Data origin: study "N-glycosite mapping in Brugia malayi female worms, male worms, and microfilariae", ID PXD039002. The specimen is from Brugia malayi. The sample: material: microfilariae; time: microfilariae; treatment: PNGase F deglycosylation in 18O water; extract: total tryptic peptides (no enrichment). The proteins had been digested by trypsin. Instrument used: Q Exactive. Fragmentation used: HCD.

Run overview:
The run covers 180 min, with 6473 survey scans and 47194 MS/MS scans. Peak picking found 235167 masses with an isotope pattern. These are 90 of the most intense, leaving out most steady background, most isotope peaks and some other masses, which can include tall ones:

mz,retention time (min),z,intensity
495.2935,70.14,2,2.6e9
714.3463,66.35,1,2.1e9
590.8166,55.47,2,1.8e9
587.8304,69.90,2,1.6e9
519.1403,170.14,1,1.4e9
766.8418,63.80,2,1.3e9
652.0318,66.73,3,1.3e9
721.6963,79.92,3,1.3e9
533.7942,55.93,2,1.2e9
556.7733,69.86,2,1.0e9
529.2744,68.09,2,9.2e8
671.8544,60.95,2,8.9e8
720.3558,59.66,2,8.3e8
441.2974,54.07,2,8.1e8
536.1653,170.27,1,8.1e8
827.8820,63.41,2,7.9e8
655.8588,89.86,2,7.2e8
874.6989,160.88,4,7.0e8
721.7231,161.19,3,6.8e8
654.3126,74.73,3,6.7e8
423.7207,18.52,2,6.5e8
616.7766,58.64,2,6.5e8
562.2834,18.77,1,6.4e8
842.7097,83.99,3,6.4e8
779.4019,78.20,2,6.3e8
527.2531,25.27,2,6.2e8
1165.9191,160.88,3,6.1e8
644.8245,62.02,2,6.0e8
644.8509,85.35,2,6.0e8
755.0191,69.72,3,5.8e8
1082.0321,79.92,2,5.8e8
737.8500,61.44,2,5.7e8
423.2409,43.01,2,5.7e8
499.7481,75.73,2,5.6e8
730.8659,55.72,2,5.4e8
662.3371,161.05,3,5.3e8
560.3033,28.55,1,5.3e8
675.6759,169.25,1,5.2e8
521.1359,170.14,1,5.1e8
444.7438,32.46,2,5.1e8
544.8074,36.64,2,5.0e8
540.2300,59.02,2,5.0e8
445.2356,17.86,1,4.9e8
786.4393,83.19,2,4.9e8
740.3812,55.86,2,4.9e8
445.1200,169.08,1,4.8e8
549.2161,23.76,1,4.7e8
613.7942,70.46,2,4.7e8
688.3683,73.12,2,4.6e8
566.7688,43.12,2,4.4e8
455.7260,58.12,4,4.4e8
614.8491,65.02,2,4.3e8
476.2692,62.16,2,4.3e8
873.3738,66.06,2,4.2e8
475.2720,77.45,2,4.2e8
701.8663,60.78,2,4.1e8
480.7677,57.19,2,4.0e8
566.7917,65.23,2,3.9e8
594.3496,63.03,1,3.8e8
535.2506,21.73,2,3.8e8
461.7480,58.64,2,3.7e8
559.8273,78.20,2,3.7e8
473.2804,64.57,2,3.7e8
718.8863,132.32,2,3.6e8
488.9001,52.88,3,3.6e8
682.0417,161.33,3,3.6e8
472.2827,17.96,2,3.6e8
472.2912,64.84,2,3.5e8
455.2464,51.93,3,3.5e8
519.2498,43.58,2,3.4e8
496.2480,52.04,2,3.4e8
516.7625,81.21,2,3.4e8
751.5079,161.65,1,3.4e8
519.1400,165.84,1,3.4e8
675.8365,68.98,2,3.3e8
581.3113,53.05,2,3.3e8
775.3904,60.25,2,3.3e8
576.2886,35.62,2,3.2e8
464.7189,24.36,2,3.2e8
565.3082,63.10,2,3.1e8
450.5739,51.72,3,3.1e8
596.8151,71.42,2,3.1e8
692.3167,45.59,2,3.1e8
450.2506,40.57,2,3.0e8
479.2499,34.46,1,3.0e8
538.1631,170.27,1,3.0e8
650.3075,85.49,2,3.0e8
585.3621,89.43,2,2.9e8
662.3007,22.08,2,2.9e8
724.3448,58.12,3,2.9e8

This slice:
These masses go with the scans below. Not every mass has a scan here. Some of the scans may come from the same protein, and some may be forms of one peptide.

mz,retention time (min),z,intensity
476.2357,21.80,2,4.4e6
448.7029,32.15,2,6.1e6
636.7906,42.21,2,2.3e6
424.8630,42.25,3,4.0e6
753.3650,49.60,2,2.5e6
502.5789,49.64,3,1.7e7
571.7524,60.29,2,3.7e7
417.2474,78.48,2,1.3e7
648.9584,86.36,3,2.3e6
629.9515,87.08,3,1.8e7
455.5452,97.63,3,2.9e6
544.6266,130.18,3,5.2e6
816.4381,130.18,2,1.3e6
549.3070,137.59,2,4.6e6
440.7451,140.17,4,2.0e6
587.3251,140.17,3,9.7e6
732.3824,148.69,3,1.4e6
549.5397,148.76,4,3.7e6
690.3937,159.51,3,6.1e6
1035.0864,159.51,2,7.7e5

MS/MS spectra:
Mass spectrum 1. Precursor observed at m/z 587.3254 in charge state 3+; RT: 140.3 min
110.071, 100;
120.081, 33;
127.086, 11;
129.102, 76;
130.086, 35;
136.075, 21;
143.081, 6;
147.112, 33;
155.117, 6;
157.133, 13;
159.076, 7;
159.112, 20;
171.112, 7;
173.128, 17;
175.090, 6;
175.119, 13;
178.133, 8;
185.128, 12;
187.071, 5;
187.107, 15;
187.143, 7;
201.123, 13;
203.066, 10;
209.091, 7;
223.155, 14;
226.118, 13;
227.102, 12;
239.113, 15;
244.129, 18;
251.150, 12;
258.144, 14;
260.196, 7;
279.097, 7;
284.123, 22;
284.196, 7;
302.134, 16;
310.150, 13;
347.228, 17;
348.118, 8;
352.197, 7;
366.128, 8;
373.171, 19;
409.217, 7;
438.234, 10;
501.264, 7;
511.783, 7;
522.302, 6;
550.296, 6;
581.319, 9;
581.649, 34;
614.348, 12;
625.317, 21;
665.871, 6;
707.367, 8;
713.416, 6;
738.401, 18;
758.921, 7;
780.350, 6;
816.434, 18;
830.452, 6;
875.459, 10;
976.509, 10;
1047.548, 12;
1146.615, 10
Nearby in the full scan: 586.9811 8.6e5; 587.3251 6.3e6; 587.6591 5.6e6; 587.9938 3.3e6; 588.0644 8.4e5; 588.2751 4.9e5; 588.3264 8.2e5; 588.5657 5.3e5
Explained peaks: {"147.112": "y1 +K", "260.196": "y2 +L", "347.228": "y3 +S", "625.317": "y5 +YD", "738.401": "y6 +I", "875.459": "y7 +H", "438.234": "y7++", "976.509": "y8 +T", "1047.548": "y9 +A", "1146.615": "y10 +V", "665.871": "y12++ +AI", "758.921": "y14++ +SV", "816.434": "y15++ +D", "244.129": "b2 +KD", "501.264": "b5 +SVA", "614.348": "b6 +I", "713.416": "b7 +V", "511.783": "b10++ +ATH", "707.367": "b13++ +IYD", "129.102": "y1-H2O", "130.086": "y1-NH3", "226.118": "b2-H2O", "227.102": "b2-NH3", "581.319": "precursor-H2O+++", "581.649": "precursor-NH3+++", "157.133": "int(AI-CO)", "159.112": "int(SV-CO)", "171.112": "int(VA)", "173.128": "int(SL-CO)", "185.128": "int(AI)", "187.107": "int(SV)", "201.123": "int(SL)", "203.066": "int(DS)", "223.155": "int(HI-CO)", "239.113": "int(TH)", "251.150": "int(HI)", "258.144": "int(SVA)", "279.097": "int(YD)", "284.123": "int(DSV-H2O)", "284.196": "int(VAI)", "302.134": "int(DSV)", "310.150": "int(ATH)", "348.118": "int(YDS-H2O)", "352.197": "int(THI)", "366.128": "int(YDS)", "373.171": "int(DSVA)", "409.217": "int(VATH)", "110.071": "Imm-H", "136.075": "Imm-Y"}
Proposed peptides:
  KDSVAIVATHIYDSLK (confidence 99%)
From: Innexin (Bma-inx-13, A0A4E9FKJ5)

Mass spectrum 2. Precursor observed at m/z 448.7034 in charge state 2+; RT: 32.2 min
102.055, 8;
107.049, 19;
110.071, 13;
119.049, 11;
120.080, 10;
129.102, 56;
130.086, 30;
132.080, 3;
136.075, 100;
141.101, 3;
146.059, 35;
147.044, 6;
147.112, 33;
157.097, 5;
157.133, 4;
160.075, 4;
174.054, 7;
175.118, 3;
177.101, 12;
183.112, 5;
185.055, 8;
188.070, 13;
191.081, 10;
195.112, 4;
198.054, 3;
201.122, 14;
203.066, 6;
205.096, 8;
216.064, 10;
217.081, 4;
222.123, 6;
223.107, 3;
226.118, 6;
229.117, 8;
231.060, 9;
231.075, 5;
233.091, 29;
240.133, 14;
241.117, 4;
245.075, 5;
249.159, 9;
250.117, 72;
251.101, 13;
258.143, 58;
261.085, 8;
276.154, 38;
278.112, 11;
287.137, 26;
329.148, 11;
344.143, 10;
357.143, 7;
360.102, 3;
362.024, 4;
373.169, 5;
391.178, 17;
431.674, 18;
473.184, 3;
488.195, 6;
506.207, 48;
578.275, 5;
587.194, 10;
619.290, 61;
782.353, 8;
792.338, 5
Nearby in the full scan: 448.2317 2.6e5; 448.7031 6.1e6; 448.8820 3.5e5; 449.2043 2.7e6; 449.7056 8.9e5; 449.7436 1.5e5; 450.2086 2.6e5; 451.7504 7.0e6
Explained peaks: {"147.112": "y1 +K", "276.154": "y2 +E", "391.178": "y3 +D", "506.207": "y4 +D", "619.290": "y5 +L", "782.353": "y6 +Y", "278.112": "b2 +NY", "129.102": "y1-H2O", "130.086": "y1-NH3", "258.143": "y2-H2O", "373.169": "y3-H2O", "488.195": "y4-H2O", "261.085": "b2-NH3", "250.117": "a2", "201.122": "int(LD-CO)", "203.066": "int(DD-CO)", "217.081": "int(DE-CO)", "229.117": "int(LD)", "231.060": "int(DD)", "245.075": "int(DE)", "344.143": "int(LDD)", "360.102": "int(DDE)", "473.184": "int(LDDE)", "102.055": "Imm-E", "136.075": "Imm-Y"}
Proposed peptides:
  NYLDDEK (confidence 99%)
From: Innexin (Bma-inx-13, A0A4E9FKJ5)

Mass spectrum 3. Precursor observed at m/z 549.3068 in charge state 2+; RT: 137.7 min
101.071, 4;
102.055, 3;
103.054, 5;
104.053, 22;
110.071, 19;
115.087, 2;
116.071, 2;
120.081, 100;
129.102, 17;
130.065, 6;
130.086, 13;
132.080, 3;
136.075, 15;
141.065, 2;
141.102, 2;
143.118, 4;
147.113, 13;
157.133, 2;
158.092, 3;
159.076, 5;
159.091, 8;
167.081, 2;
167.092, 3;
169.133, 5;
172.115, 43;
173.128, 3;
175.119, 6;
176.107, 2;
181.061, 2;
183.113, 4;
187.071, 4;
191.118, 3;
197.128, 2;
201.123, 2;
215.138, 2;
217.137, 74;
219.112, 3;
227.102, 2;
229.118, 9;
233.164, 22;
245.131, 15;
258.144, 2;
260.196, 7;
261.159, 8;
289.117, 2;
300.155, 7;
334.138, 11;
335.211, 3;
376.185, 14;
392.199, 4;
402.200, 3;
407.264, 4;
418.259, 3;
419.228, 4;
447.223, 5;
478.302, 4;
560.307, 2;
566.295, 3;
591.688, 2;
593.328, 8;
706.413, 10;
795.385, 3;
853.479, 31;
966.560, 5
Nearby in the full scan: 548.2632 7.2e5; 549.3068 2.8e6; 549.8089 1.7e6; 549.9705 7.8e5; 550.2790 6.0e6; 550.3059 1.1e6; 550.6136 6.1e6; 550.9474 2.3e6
Explained peaks: {"147.113": "y1 +K", "260.196": "y2 +L", "407.264": "y3 +F", "478.302": "y4 +A", "593.328": "y5 +D", "706.413": "y6 +L", "853.479": "y7 +F", "966.560": "y8 +L", "245.131": "b2 +ML", "392.199": "b3 +F", "129.102": "y1-H2O", "130.086": "y1-NH3", "217.137": "a2", "159.076": "int(DA-CO)", "187.071": "int(DA)", "191.118": "int(AF-CO)", "201.123": "int(LD-CO)", "219.112": "int(AF)", "229.118": "int(LD)", "233.164": "int(LF-CO)", "261.159": "int(LF)", "300.155": "int(LDA)", "334.138": "int(DAF)", "376.185": "int(FLD)", "447.223": "int(FLDA)", "104.053": "Imm-M", "120.081": "Imm-F"}
Proposed peptides:
  MLFLDAFLK (confidence 99%)
From: Innexin (Bma-inx-13, A0A4E9FKJ5)

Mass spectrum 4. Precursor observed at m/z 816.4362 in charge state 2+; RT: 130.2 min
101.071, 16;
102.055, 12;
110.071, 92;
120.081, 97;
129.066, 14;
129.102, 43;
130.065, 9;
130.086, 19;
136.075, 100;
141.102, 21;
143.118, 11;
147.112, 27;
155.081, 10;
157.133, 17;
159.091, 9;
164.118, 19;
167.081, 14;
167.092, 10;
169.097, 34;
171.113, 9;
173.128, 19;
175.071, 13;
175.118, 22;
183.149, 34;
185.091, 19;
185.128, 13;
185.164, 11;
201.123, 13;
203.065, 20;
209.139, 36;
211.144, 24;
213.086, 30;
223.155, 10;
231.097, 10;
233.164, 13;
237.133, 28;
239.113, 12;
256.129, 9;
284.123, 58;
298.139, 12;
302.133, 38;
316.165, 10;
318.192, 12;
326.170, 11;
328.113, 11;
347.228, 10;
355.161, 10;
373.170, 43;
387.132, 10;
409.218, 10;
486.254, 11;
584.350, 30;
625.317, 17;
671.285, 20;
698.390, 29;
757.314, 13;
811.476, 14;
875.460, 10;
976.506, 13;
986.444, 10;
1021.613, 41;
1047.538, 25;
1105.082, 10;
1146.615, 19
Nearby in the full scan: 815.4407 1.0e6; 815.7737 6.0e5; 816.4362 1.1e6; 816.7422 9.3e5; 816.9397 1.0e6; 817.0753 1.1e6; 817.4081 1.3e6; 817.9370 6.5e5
Relative to scan 1, the neutral mass is about 128.10 Da lighter. Shared peaks include that scan's y1, y3, y5, y7, y8, y9 and y10. Shifted by that mass: scan 1's b5 to 373.170 (b4 here), b6 to 486.254 (b5 here).
Explained peaks: {"147.112": "y1 +K", "347.228": "y3 +SL", "625.317": "y5 +YD", "875.460": "y7 +HI", "976.506": "y8 +T", "1047.538": "y9 +A", "1146.615": "y10 +V", "203.065": "b2 +DS", "302.133": "b3 +V", "373.170": "b4 +A", "486.254": "b5 +I", "129.102": "y1-H2O", "130.086": "y1-NH3", "284.123": "b3-H2O", "355.161": "b4-H2O", "175.071": "a2", "409.218": "int(VATH)", "110.071": "Imm-H", "136.075": "Imm-Y"}
Proposed peptides:
  DSVAIVATHIYDSLK (confidence 99%)
From: Innexin (Bma-inx-13, A0A4E9FKJ5)

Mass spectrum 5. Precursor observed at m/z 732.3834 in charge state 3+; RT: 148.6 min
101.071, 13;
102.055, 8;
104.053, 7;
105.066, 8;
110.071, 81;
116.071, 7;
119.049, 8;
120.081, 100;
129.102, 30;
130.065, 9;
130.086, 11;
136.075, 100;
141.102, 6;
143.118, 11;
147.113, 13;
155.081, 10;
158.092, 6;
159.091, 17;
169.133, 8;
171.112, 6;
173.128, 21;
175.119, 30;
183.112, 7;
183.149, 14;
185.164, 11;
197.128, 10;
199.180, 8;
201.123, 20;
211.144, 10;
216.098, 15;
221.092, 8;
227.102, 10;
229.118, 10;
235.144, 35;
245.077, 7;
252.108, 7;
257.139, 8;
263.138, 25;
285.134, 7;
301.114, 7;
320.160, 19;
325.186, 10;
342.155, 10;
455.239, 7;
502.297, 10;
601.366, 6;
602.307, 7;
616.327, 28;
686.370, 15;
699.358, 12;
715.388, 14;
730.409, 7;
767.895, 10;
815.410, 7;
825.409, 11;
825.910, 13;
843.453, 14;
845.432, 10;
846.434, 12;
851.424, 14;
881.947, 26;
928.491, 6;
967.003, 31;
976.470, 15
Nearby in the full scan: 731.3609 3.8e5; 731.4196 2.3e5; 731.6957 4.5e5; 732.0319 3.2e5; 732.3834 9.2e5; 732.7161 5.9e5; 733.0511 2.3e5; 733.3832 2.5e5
Explained peaks: {"175.119": "y1 +R", "686.370": "y5", "815.410": "y6 +E", "928.491": "y7 +L", "767.895": "y13++", "825.409": "y14++ +D", "881.947": "y15++ +L", "967.003": "y17++ +GL", "699.358": "y18+++ +Y", "263.138": "b2 +VY", "320.160": "b3 +G", "846.434": "b8", "158.092": "y1-NH3", "235.144": "a2", "143.118": "int(GL-CO)", "171.112": "int(GL)", "201.123": "int(LD-CO)", "221.092": "int(YG)", "229.118": "int(LD)", "252.108": "int(HN)", "257.139": "int(HF-CO)", "285.134": "int(HF)", "301.114": "int(DGQ)", "101.071": "Imm-Q", "102.055": "Imm-E", "110.071": "Imm-H", "120.081": "Imm-F", "136.075": "Imm-Y", "825.910": "y14++ iso1"}
Proposed peptides:
  VYGLLDGQAHNVLEHFINR (confidence 99%)
From: Innexin (Bma-inx-13, A0A4E9FKJ5)

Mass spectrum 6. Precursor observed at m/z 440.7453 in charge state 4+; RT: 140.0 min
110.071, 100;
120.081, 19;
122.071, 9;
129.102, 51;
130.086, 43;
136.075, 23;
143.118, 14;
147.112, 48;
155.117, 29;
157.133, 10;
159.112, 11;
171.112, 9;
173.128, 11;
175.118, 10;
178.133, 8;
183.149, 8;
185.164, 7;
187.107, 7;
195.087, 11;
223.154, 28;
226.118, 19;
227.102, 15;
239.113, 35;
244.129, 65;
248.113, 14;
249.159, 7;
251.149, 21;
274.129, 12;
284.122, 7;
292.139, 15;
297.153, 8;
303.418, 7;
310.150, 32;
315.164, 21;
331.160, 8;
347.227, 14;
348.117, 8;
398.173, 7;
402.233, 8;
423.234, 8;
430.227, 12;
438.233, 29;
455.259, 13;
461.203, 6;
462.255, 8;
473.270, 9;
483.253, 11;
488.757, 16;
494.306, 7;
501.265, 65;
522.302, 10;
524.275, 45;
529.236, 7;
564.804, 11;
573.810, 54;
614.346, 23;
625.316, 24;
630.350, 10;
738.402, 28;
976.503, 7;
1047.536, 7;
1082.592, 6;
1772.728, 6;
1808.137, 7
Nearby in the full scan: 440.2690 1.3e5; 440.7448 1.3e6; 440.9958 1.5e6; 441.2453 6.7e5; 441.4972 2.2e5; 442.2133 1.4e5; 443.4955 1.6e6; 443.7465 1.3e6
Same neutral mass as scan 1, at another charge and at about the same time. The peaks in common include scan 1's b6, y1, y3, y5, y6, y7++, y8 and y9.
Explained peaks: {"147.112": "y1 +K", "347.227": "y3 +SL", "462.255": "y4 +D", "625.316": "y5 +Y", "738.402": "y6 +I", "438.233": "y7++ +H", "976.503": "y8 +T", "488.757": "y8++", "1047.536": "y9 +A", "524.275": "y9++", "573.810": "y10++ +V", "630.350": "y11++ +I", "244.129": "b2 +KD", "331.160": "b3 +S", "430.227": "b4 +V", "501.265": "b5 +A", "614.346": "b6 +I", "129.102": "y1-H2O", "130.086": "y1-NH3", "564.804": "y10-H2O++", "226.118": "b2-H2O", "227.102": "b2-NH3", "483.253": "b5-H2O", "402.233": "a4", "473.270": "a5", "143.118": "int(VA-CO)", "159.112": "int(SV-CO)", "171.112": "int(VA)", "187.107": "int(SV)", "223.154": "int(HI-CO)", "239.113": "int(TH)", "251.149": "int(HI)", "292.139": "int(ATH-H2O)", "310.150": "int(ATH)", "423.234": "int(ATHI)", "529.236": "int(HIYD)", "110.071": "Imm-H", "136.075": "Imm-Y"}
Proposed peptides:
  KDSVAIVATHIYDSLK (confidence 99%)
From: Innexin (Bma-inx-13, A0A4E9FKJ5)

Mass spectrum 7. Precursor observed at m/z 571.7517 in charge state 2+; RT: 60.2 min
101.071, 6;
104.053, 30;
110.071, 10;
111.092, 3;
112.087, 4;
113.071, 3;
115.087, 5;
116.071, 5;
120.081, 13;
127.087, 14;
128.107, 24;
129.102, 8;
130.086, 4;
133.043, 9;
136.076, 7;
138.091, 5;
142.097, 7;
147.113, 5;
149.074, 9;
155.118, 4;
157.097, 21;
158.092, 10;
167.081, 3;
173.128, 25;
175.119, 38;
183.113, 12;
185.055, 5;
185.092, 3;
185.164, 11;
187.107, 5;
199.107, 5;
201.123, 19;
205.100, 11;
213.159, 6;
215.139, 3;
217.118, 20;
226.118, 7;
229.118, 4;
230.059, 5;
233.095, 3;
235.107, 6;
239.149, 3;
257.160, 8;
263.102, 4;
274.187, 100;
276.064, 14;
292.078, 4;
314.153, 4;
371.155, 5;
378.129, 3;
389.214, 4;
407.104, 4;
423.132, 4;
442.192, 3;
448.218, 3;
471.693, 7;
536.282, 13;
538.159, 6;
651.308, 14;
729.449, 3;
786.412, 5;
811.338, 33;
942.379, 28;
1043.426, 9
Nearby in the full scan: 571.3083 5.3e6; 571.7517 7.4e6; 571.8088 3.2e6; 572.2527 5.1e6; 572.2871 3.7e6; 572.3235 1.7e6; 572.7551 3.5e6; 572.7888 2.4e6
Explained peaks: {"175.119": "y1 +R", "274.187": "y2 +V", "389.214": "y3 +D", "536.282": "y4 +F", "651.308": "y5 +D", "811.338": "y6 +C[Carbamidomethyl]", "942.379": "y7 +M", "471.693": "y7++", "1043.426": "y8 +T", "201.123": "b2 +VT", "158.092": "y1-NH3", "257.160": "y2-NH3", "183.113": "b2-H2O", "314.153": "b3-H2O", "173.128": "a2", "205.100": "int(TM-CO)", "233.095": "int(TM)", "235.107": "int(DF-CO)", "263.102": "int(DF)", "276.064": "int(C[Carbamidomethyl]D)", "292.078": "int(MC[Carbamidomethyl])", "378.129": "int(DFD)", "407.104": "int(MC[Carbamidomethyl]D)", "423.132": "int(C[Carbamidomethyl]DF)", "538.159": "int(C[Carbamidomethyl]DFD)", "104.053": "Imm-M", "112.087": "Imm-R-NH3", "120.081": "Imm-F", "133.043": "Imm-C(cam)"}
Proposed peptides:
  VTMC[Carbamidomethyl]DFDVR (confidence 99%)
From: Innexin (Bma-inx-13, A0A4E9FKJ5)

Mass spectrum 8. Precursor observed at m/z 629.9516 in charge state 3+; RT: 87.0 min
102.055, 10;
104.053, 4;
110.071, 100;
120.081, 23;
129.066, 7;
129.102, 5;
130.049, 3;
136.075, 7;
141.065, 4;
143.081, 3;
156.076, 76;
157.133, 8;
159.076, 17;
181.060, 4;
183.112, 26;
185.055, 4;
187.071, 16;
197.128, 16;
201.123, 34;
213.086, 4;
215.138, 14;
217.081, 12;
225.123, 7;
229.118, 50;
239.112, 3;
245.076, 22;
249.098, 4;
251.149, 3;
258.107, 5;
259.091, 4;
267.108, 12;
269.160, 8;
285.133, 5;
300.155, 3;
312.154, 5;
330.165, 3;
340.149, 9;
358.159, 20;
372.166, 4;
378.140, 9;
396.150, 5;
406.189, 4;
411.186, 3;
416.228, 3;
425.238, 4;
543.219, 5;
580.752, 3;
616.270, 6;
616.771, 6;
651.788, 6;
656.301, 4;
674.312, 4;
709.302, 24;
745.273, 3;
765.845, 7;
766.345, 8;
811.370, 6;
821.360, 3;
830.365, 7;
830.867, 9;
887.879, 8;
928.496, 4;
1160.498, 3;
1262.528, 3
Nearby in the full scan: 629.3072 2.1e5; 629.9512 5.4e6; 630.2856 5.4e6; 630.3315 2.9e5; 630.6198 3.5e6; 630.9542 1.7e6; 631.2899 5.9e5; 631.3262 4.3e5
Explained peaks: {"156.076": "y1 +H", "269.160": "y2 +L", "416.228": "y3 +F", "674.312": "y5 +EE", "811.370": "y6 +H", "406.189": "y6++", "1160.498": "y9 +DSF", "580.752": "y9++", "616.270": "y10++ +A", "651.788": "y11++ +A", "709.302": "y12++ +D", "765.845": "y13++ +I", "830.365": "y14++ +E", "887.879": "y15++ +D", "229.118": "b2 +LD", "358.159": "b3 +E", "251.149": "y2-H2O", "656.301": "y5-H2O", "821.360": "y14-H2O++", "340.149": "b3-H2O", "201.123": "a2", "330.165": "a3", "143.081": "int(AA)", "159.076": "int(DA-CO)", "187.071": "int(DA)", "217.081": "int(DE-CO)", "239.112": "int(HE-CO)", "245.076": "int(DE)", "249.098": "int(HE-H2O)", "258.107": "int(DAA)", "259.091": "int(EE)", "267.108": "int(HE)", "285.133": "int(FH)", "300.155": "int(IDA)", "372.166": "int(SFH)", "378.140": "int(HEE-H2O)", "396.150": "int(HEE)", "543.219": "int(FHEE)", "102.055": "Imm-E", "110.071": "Imm-H", "120.081": "Imm-F", "616.771": "y10++ iso1", "766.345": "y13++ iso1", "830.867": "y14++ iso1"}
Proposed peptides:
  LDEIDAADSFHEEFLH (confidence 99%)
From: Innexin (Bma-inx-13, A0A4E9FKJ5)

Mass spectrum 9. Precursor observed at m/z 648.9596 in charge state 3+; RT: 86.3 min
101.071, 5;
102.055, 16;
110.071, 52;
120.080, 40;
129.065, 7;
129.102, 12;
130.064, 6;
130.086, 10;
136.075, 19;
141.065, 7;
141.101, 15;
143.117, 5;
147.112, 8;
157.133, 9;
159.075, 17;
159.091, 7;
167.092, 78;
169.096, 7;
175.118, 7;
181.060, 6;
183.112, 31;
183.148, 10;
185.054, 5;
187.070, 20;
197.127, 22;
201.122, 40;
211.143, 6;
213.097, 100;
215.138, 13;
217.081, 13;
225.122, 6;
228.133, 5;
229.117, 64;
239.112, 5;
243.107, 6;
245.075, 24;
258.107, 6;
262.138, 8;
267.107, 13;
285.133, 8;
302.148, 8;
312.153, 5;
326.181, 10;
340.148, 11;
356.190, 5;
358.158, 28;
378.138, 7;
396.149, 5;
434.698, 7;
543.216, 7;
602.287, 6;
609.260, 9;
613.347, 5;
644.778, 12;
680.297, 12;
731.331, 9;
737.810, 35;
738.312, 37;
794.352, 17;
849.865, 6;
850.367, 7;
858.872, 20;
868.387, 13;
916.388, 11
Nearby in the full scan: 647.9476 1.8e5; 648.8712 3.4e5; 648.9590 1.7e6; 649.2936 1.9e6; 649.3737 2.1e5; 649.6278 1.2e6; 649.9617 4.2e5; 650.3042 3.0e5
Against scan 8, this peptide measures about 57.02 Da heavier. The peaks in common include that scan's b2 and b3. Moved by the same mass, divided by the ion's charge: scan 8's y1 to 213.097, y2 to 326.181, y5 to 731.331, y6 to 868.387, y6++ to 434.698.
Explained peaks: {"213.097": "y1 +H[Carbamidomethyl]", "326.181": "y2 +L", "602.287": "y4 +EF", "731.331": "y5 +E", "868.387": "y6 +H", "434.698": "y6++", "609.260": "y9++ +DSF", "644.778": "y10++ +A", "680.297": "y11++ +A", "737.810": "y12++ +D", "794.352": "y13++ +I", "858.872": "y14++ +E", "916.388": "y15++ +D", "229.117": "b2 +LD", "358.158": "b3 +E", "849.865": "y14-H2O++", "340.148": "b3-H2O", "201.122": "a2", "159.075": "int(DA-CO)", "187.070": "int(DA)", "217.081": "int(DE-CO)", "239.112": "int(HE-CO)", "245.075": "int(DE)", "258.107": "int(DAA)", "267.107": "int(HE)", "285.133": "int(FH)", "378.138": "int(HEE-H2O)", "396.149": "int(HEE)", "543.216": "int(FHEE)", "102.055": "Imm-E", "110.071": "Imm-H", "120.080": "Imm-F", "738.312": "y12++ iso1", "850.367": "y14-H2O++ iso1"}
Proposed peptides:
  LDEIDAADSFHEEFLH[Carbamidomethyl] (confidence 90%)
From: Innexin (Bma-inx-13, A0A4E9FKJ5)

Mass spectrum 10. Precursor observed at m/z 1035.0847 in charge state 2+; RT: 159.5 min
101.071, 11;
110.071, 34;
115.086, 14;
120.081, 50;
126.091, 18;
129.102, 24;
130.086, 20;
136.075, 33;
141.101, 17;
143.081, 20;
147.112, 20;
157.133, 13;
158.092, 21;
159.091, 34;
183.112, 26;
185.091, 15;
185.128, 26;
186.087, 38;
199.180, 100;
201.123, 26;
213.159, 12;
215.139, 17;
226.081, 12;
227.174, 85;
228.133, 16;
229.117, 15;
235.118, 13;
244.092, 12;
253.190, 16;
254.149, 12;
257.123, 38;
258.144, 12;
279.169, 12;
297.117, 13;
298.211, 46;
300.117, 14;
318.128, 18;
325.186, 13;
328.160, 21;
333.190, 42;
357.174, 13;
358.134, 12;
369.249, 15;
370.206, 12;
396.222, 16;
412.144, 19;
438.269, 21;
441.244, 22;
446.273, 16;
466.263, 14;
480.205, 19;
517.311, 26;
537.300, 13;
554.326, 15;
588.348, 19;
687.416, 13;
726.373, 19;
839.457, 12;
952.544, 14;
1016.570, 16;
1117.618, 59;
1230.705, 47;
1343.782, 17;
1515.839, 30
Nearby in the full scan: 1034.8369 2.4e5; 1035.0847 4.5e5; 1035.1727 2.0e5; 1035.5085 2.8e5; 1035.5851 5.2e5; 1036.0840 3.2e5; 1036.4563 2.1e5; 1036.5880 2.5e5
Explained peaks: {"147.112": "y1 +K", "333.190": "y2 +W", "446.273": "y3 +L", "517.311": "y4 +A", "588.348": "y5 +A", "687.416": "y6 +V", "1016.570": "y9 +TDI", "1117.618": "y10 +T", "1230.705": "y11 +I", "1343.782": "y12 +L", "1515.839": "y14 +GD", "227.174": "b2 +II", "298.211": "b3 +A", "369.249": "b4 +A", "554.326": "b6 +NA", "726.373": "b8 +GD", "839.457": "b9 +L", "952.544": "b10 +I", "129.102": "y1-H2O", "130.086": "y1-NH3", "466.263": "b5-NH3", "537.300": "b6-NH3", "199.180": "a2", "115.086": "int(AA-CO)", "143.081": "int(AA)", "157.133": "int(IA-CO)", "158.092": "int(AN-CO)", "185.128": "int(IA)", "186.087": "int(AN)", "201.123": "int(DL-CO)", "213.159": "int(IV)", "215.139": "int(IT)", "229.117": "int(DL)", "244.092": "int(AGD)", "257.123": "int(AAN)", "300.117": "int(TTD-H2O)", "318.128": "int(TTD)", "328.160": "int(AANA)", "357.174": "int(AGDL)", "358.134": "int(NAGD)", "370.206": "int(IAAN)", "159.091": "Imm-W"}
Proposed peptides:
  IIAANAGDLITTDIVAALWK (confidence 99%)
From: Innexin (Bma-inx-13, A0A4E9FKJ5)

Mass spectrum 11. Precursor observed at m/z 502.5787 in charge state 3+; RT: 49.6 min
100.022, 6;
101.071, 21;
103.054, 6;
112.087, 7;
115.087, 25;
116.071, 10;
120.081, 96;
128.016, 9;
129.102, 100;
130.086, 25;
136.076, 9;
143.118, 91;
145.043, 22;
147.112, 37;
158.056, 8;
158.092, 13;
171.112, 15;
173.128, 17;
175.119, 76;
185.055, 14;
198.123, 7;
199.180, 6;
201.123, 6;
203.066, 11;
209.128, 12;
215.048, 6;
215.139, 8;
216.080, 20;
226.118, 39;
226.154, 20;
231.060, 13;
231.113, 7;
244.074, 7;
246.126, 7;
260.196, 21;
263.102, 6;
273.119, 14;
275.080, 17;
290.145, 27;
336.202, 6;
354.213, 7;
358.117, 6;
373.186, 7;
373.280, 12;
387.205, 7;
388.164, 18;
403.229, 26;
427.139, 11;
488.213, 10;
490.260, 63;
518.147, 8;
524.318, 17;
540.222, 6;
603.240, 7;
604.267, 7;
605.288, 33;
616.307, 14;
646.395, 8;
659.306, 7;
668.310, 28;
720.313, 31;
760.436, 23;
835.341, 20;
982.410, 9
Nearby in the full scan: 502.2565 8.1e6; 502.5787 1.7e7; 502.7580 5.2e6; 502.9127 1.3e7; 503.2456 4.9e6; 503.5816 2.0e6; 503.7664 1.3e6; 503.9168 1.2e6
Explained peaks: {"175.119": "y1 +R", "290.145": "y2 +D", "403.229": "y3 +I", "490.260": "y4 +S", "605.288": "y5 +D", "720.313": "y6 +D", "835.341": "y7 +D", "982.410": "y8 +F", "604.267": "y10++ +PQ", "668.310": "y11++ +K", "171.112": "b2 +GL", "524.318": "b5 +KPQ", "158.092": "y1-NH3", "273.119": "y2-NH3", "659.306": "y11-H2O++", "143.118": "a2", "173.128": "int(SI-CO)", "185.055": "int(DS-H2O)", "198.123": "int(PQ-CO)", "201.123": "int(SI)", "203.066": "int(DS)", "226.118": "int(PQ)", "226.154": "int(KP)", "231.060": "int(DD)", "263.102": "int(FD)", "354.213": "int(KPQ)", "373.186": "int(PQF)", "488.213": "int(PQFD)", "603.240": "int(PQFDD)", "101.071": "Imm-Q", "112.087": "Imm-R-NH3", "120.081": "Imm-F"}
Proposed peptides:
  GLKPQFDDDSIDR (confidence 99%)
From: Innexin (Bma-inx-13, A0A4E9FKJ5)

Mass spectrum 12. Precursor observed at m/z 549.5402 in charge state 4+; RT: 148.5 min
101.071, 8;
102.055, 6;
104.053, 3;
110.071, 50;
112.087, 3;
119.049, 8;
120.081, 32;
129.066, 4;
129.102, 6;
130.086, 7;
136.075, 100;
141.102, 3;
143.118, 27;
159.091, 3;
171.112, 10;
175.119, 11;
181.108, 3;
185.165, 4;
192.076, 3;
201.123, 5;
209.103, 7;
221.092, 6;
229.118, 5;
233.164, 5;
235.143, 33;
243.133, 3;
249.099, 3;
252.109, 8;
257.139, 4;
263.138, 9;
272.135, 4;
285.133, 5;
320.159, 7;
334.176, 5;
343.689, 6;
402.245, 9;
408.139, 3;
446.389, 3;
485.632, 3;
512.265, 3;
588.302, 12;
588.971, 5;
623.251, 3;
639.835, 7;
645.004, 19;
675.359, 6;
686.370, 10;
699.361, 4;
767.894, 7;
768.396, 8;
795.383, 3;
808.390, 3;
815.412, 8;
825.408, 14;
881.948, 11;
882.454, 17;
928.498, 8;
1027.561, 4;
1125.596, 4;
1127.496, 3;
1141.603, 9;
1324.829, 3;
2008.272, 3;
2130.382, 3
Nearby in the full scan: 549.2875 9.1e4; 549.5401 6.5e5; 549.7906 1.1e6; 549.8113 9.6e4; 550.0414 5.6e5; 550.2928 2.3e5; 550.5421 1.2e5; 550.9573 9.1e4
The same neutral mass as scan 5, at another charge and at about the same time. The peaks in common include scan 5's y1, y5, y6, y7, y13++, y14++, y15++ and y18+++.
Explained peaks: {"175.119": "y1 +R", "402.245": "y3 +IN", "686.370": "y5 +HF", "343.689": "y5++", "815.412": "y6 +E", "928.498": "y7 +L", "1027.561": "y8 +V", "1141.603": "y9 +N", "639.835": "y10++ +H", "675.359": "y11++ +A", "767.894": "y13++ +GQ", "512.265": "y13+++", "825.408": "y14++ +D", "881.948": "y15++ +L", "588.302": "y15+++", "645.004": "y17+++ +GL", "699.361": "y18+++ +Y", "263.138": "b2 +VY", "320.159": "b3 +G", "272.135": "y2-NH3", "235.143": "a2", "143.118": "int(GL-CO)", "171.112": "int(GL)", "181.108": "int(AH-CO)", "201.123": "int(LD-CO)", "209.103": "int(AH)", "221.092": "int(YG)", "229.118": "int(LD)", "243.133": "int(LE)", "252.109": "int(HN)", "257.139": "int(HF-CO)", "285.133": "int(HF)", "334.176": "int(YGL)", "101.071": "Imm-Q", "102.055": "Imm-E", "110.071": "Imm-H", "112.087": "Imm-R-NH3", "120.081": "Imm-F", "136.075": "Imm-Y", "768.396": "y13++ iso1", "882.454": "y15++ iso1"}
Proposed peptides:
  VYGLLDGQAHNVLEHFINR (confidence 99%)
From: Innexin (Bma-inx-13, A0A4E9FKJ5)

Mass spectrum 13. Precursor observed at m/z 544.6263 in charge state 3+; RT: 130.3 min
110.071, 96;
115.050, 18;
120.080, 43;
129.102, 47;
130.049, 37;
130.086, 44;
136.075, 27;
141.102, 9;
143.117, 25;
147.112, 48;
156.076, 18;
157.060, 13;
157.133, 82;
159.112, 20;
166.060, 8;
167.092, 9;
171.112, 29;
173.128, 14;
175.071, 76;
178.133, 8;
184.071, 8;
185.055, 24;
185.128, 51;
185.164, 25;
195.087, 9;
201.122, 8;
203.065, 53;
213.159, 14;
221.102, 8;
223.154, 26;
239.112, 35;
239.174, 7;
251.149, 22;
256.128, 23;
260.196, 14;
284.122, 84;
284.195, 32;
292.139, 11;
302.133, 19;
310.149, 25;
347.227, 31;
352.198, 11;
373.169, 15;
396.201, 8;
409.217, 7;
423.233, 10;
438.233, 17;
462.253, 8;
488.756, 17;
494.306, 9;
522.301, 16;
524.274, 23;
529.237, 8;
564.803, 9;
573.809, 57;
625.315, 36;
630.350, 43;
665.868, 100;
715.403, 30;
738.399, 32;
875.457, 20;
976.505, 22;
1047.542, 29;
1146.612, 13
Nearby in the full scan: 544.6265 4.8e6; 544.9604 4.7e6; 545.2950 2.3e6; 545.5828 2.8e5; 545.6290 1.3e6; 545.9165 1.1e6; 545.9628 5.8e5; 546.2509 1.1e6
The same neutral mass as scan 4, at another charge and at about the same time. Recurring here: scan 4's b4, y1, y3, y5, y7, y8, y9 and y10.
Explained peaks: {"147.112": "y1 +K", "260.196": "y2 +L", "347.227": "y3 +S", "462.253": "y4 +D", "625.315": "y5 +Y", "738.399": "y6 +I", "875.457": "y7 +H", "438.233": "y7++", "976.505": "y8 +T", "488.756": "y8++", "1047.542": "y9 +A", "524.274": "y9++", "1146.612": "y10 +V", "573.809": "y10++", "630.350": "y11++ +I", "665.868": "y12++ +A", "715.403": "y13++ +V", "203.065": "b2 +DS", "302.133": "b3 +V", "373.169": "b4 +A", "129.102": "y1-H2O", "130.086": "y1-NH3", "564.803": "y10-H2O++", "185.055": "b2-H2O", "284.122": "b3-H2O", "175.071": "a2", "143.117": "int(VA-CO)", "157.133": "int(AI-CO)", "171.112": "int(VA)", "173.128": "int(SL-CO)", "185.128": "int(AI)", "185.164": "int(IV-CO)", "201.122": "int(SL)", "213.159": "int(IV)", "221.102": "int(TH-H2O)", "223.154": "int(HI-CO)", "239.112": "int(TH)", "251.149": "int(HI)", "284.195": "int(VAI)", "292.139": "int(ATH-H2O)", "310.149": "int(ATH)", "352.198": "int(THI)", "409.217": "int(VATH)", "423.233": "int(ATHI)", "529.237": "int(HIYD)", "110.071": "Imm-H", "136.075": "Imm-Y"}
Proposed peptides:
  DSVAIVATHIYDSLK (confidence 99%)
From: Innexin (Bma-inx-13, A0A4E9FKJ5)

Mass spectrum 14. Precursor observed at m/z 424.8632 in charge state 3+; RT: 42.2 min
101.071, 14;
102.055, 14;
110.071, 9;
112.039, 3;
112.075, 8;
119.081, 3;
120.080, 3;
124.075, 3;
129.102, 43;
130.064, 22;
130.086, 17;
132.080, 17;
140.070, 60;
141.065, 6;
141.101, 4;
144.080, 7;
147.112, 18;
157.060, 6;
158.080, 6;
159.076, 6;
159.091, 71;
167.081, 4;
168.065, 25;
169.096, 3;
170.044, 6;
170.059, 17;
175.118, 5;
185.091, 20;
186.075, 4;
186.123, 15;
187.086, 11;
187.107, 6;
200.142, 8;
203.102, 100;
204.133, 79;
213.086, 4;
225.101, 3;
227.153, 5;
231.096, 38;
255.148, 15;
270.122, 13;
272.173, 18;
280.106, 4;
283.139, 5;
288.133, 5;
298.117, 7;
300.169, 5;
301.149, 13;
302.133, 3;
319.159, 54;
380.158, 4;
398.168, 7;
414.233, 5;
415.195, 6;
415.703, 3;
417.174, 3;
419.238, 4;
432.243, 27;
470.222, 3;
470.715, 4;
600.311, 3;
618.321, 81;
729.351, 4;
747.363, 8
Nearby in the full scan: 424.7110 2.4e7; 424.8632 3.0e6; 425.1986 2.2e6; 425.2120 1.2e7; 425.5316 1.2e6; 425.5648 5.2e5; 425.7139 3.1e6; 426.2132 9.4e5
Explained peaks: {"175.118": "y1 +R", "272.173": "y2 +P", "419.238": "y3 +F", "415.195": "y7++", "255.148": "y2-NH3", "470.222": "y8-H2O++", "470.715": "y8-NH3++", "298.117": "b2-H2O", "102.055": "a1", "288.133": "a2", "101.071": "Imm-Q", "110.071": "Imm-H", "120.080": "Imm-F", "159.091": "Imm-W"}
Proposed peptides:
  EWQESGHFPR (confidence 90%)
From: Innexin (Bma-inx-13, A0A4E9FKJ5)

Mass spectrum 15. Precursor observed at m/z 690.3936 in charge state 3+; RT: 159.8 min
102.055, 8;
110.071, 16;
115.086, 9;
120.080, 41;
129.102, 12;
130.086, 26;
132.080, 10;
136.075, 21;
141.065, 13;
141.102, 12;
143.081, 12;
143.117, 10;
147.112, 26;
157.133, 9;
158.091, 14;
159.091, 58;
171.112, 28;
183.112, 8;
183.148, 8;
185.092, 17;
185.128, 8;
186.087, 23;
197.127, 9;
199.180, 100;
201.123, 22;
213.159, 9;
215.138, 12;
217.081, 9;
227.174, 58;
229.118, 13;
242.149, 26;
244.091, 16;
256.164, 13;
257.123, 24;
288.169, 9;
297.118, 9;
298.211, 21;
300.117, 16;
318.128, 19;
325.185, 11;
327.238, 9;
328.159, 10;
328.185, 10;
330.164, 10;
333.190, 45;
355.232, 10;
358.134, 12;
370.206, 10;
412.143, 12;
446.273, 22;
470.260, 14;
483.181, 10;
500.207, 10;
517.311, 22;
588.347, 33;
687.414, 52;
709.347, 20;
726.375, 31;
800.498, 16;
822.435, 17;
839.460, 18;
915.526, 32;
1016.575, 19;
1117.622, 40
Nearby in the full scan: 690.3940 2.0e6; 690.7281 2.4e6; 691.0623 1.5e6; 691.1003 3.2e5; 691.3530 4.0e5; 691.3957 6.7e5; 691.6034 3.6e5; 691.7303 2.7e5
The same neutral mass as scan 10, at another charge and at about the same time. Shared peaks include that scan's y1, y2, y3, y4, y5, y6, y9 and y10.
Explained peaks: {"147.112": "y1 +K", "333.190": "y2 +W", "446.273": "y3 +L", "517.311": "y4 +A", "588.347": "y5 +A", "687.414": "y6 +V", "800.498": "y7 +I", "915.526": "y8 +D", "1016.575": "y9 +T", "1117.622": "y10 +T", "227.174": "b2 +II", "298.211": "b3 +A", "726.375": "b8", "839.460": "b9 +L", "129.102": "y1-H2O", "130.086": "y1-NH3", "709.347": "b8-NH3", "822.435": "b9-NH3", "199.180": "a2", "115.086": "int(AA-CO)", "143.081": "int(AA)", "143.117": "int(VA-CO)", "157.133": "int(IA-CO)", "158.091": "int(AN-CO)", "171.112": "int(VA)", "185.128": "int(IA)", "186.087": "int(AN)", "197.127": "int(IT-H2O)", "201.123": "int(DL-CO)", "213.159": "int(IV)", "215.138": "int(IT)", "217.081": "int(TD)", "229.118": "int(DL)", "242.149": "int(VAA)", "244.091": "int(AGD)", "256.164": "int(IAA)", "257.123": "int(AAN)", "300.117": "int(TTD-H2O)", "318.128": "int(TTD)", "328.159": "int(AANA)", "328.185": "int(DIV)", "330.164": "int(TDI)", "355.232": "int(IVAA)", "358.134": "int(NAGD)", "370.206": "int(IAAN)", "159.091": "Imm-W"}
Proposed peptides:
  IIAANAGDLITTDIVAALWK (confidence 99%)
From: Innexin (Bma-inx-13, A0A4E9FKJ5)

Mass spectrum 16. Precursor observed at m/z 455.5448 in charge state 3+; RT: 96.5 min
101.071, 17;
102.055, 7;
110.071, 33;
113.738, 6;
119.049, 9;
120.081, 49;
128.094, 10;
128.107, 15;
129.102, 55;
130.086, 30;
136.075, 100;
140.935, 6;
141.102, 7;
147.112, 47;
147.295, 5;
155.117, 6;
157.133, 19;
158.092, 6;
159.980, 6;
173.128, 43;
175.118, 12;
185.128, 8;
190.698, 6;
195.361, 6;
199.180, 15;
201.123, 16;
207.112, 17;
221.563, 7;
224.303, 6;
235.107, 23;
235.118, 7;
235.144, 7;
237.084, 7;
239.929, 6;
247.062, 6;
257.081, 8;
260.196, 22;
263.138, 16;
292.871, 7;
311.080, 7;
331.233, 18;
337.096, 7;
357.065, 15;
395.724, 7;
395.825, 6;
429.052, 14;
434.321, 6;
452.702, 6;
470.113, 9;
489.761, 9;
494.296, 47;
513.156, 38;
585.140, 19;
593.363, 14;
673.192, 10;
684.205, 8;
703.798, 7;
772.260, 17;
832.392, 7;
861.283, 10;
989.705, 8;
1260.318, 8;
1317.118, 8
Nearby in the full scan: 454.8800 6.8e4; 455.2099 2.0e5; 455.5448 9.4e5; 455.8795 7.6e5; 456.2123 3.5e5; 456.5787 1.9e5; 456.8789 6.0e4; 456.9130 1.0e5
Explained peaks: nothing assigned
Proposed peptides: no peptide assigned

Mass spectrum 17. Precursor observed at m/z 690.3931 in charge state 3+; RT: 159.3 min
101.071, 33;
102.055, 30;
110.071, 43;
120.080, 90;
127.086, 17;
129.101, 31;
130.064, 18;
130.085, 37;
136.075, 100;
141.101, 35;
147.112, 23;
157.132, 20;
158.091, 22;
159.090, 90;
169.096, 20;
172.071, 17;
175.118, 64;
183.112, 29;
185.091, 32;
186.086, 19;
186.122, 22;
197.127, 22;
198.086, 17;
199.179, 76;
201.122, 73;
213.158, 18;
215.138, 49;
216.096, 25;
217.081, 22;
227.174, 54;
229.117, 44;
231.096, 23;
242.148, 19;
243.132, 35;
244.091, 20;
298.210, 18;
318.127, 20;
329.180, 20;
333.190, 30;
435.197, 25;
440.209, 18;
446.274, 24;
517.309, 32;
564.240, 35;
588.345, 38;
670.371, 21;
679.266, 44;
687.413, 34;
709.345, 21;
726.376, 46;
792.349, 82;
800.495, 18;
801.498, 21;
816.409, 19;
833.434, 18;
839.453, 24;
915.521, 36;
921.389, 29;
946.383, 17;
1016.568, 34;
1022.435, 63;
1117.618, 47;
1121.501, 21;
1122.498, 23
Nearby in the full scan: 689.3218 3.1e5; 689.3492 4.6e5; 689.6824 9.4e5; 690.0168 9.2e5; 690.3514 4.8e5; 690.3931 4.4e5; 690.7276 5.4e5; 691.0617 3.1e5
Same precursor as scan 15. Shared peaks include that scan's y3, y4, y5, y6, y7, y8, y9 and y10.
Explained peaks: {"147.112": "y1 +K", "333.190": "y2 +W", "446.274": "y3 +L", "517.309": "y4 +A", "588.345": "y5 +A", "687.413": "y6 +V", "800.495": "y7 +I", "915.521": "y8 +D", "1016.568": "y9 +T", "1117.618": "y10 +T", "227.174": "b2 +II", "298.210": "b3 +A", "726.376": "b8", "839.453": "b9 +L", "129.101": "y1-H2O", "130.085": "y1-NH3", "709.345": "b8-NH3", "199.179": "a2", "242.148": "int(VAA)", "244.091": "int(AGD)", "318.127": "int(TTD)", "159.090": "Imm-W"}
Proposed peptides:
  IIAANAGDLITTDIVAALWK (confidence 99%)
From: Innexin (Bma-inx-13, A0A4E9FKJ5)

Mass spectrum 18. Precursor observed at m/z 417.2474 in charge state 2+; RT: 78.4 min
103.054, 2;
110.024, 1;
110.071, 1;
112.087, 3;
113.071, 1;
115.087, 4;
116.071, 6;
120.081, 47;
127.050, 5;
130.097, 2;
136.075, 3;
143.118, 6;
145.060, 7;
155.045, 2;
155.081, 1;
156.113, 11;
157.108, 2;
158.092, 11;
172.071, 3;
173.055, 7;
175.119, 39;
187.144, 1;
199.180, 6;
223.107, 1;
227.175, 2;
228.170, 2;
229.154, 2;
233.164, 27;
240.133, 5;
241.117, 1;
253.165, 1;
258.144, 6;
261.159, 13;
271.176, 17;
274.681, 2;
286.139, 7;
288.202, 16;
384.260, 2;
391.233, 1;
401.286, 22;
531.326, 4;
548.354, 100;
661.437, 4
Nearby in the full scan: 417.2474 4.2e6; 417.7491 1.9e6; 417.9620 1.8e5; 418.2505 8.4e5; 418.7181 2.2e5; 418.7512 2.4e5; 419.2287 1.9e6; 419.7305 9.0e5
Explained peaks: {"175.119": "y1 +R", "288.202": "y2 +L", "401.286": "y3 +I", "548.354": "y4 +F", "274.681": "y4++", "661.437": "y5 +I", "173.055": "b2 +DG", "286.139": "b3 +I", "157.108": "y1-H2O", "158.092": "y1-NH3", "271.176": "y2-NH3", "384.260": "y3-NH3", "531.326": "y4-NH3", "155.045": "b2-H2O", "145.060": "a2", "258.144": "a3", "199.180": "int(IL-CO)", "227.175": "int(IL)", "233.164": "int(IF-CO)", "261.159": "int(IF)", "112.087": "Imm-R-NH3", "120.081": "Imm-F"}
Proposed peptides:
  DGIFILR (confidence 99%)
From: Innexin (Bma-inx-13, A0A4E9FKJ5)

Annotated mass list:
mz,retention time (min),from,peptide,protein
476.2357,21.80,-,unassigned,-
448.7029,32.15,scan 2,NYLDDEK,Bma-inx-13
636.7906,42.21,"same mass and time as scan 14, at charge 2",EWQESGHFPR,Bma-inx-13
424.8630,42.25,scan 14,EWQESGHFPR,Bma-inx-13
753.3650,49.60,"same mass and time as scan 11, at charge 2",GLKPQFDDDSIDR,Bma-inx-13
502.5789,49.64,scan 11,GLKPQFDDDSIDR,Bma-inx-13
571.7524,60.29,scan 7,VTMC[Carbamidomethyl]DFDVR,Bma-inx-13
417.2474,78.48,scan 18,DGIFILR,Bma-inx-13
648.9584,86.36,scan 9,LDEIDAADSFHEEFLH[Carbamidomethyl],Bma-inx-13
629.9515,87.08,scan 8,LDEIDAADSFHEEFLH,Bma-inx-13
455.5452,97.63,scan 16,unassigned,-
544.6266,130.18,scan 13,DSVAIVATHIYDSLK,Bma-inx-13
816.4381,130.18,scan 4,DSVAIVATHIYDSLK,Bma-inx-13
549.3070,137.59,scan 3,MLFLDAFLK,Bma-inx-13
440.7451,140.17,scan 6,KDSVAIVATHIYDSLK,Bma-inx-13
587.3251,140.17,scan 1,KDSVAIVATHIYDSLK,Bma-inx-13
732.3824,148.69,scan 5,VYGLLDGQAHNVLEHFINR,Bma-inx-13
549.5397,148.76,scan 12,VYGLLDGQAHNVLEHFINR,Bma-inx-13
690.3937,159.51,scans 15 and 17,IIAANAGDLITTDIVAALWK,Bma-inx-13
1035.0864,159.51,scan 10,IIAANAGDLITTDIVAALWK,Bma-inx-13

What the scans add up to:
- Scans 1, 2, 3, 4, 5, 6, 7, 8, 9, 10, 11, 12, 13, 14, 15, 17 and 18: 11 peptides of Innexin (Bma-inx-13, A0A4E9FKJ5). These scans cover residues 1-22, 149-164, 231-249, 314-332, 337-370 and 393-408 of its 408 residues.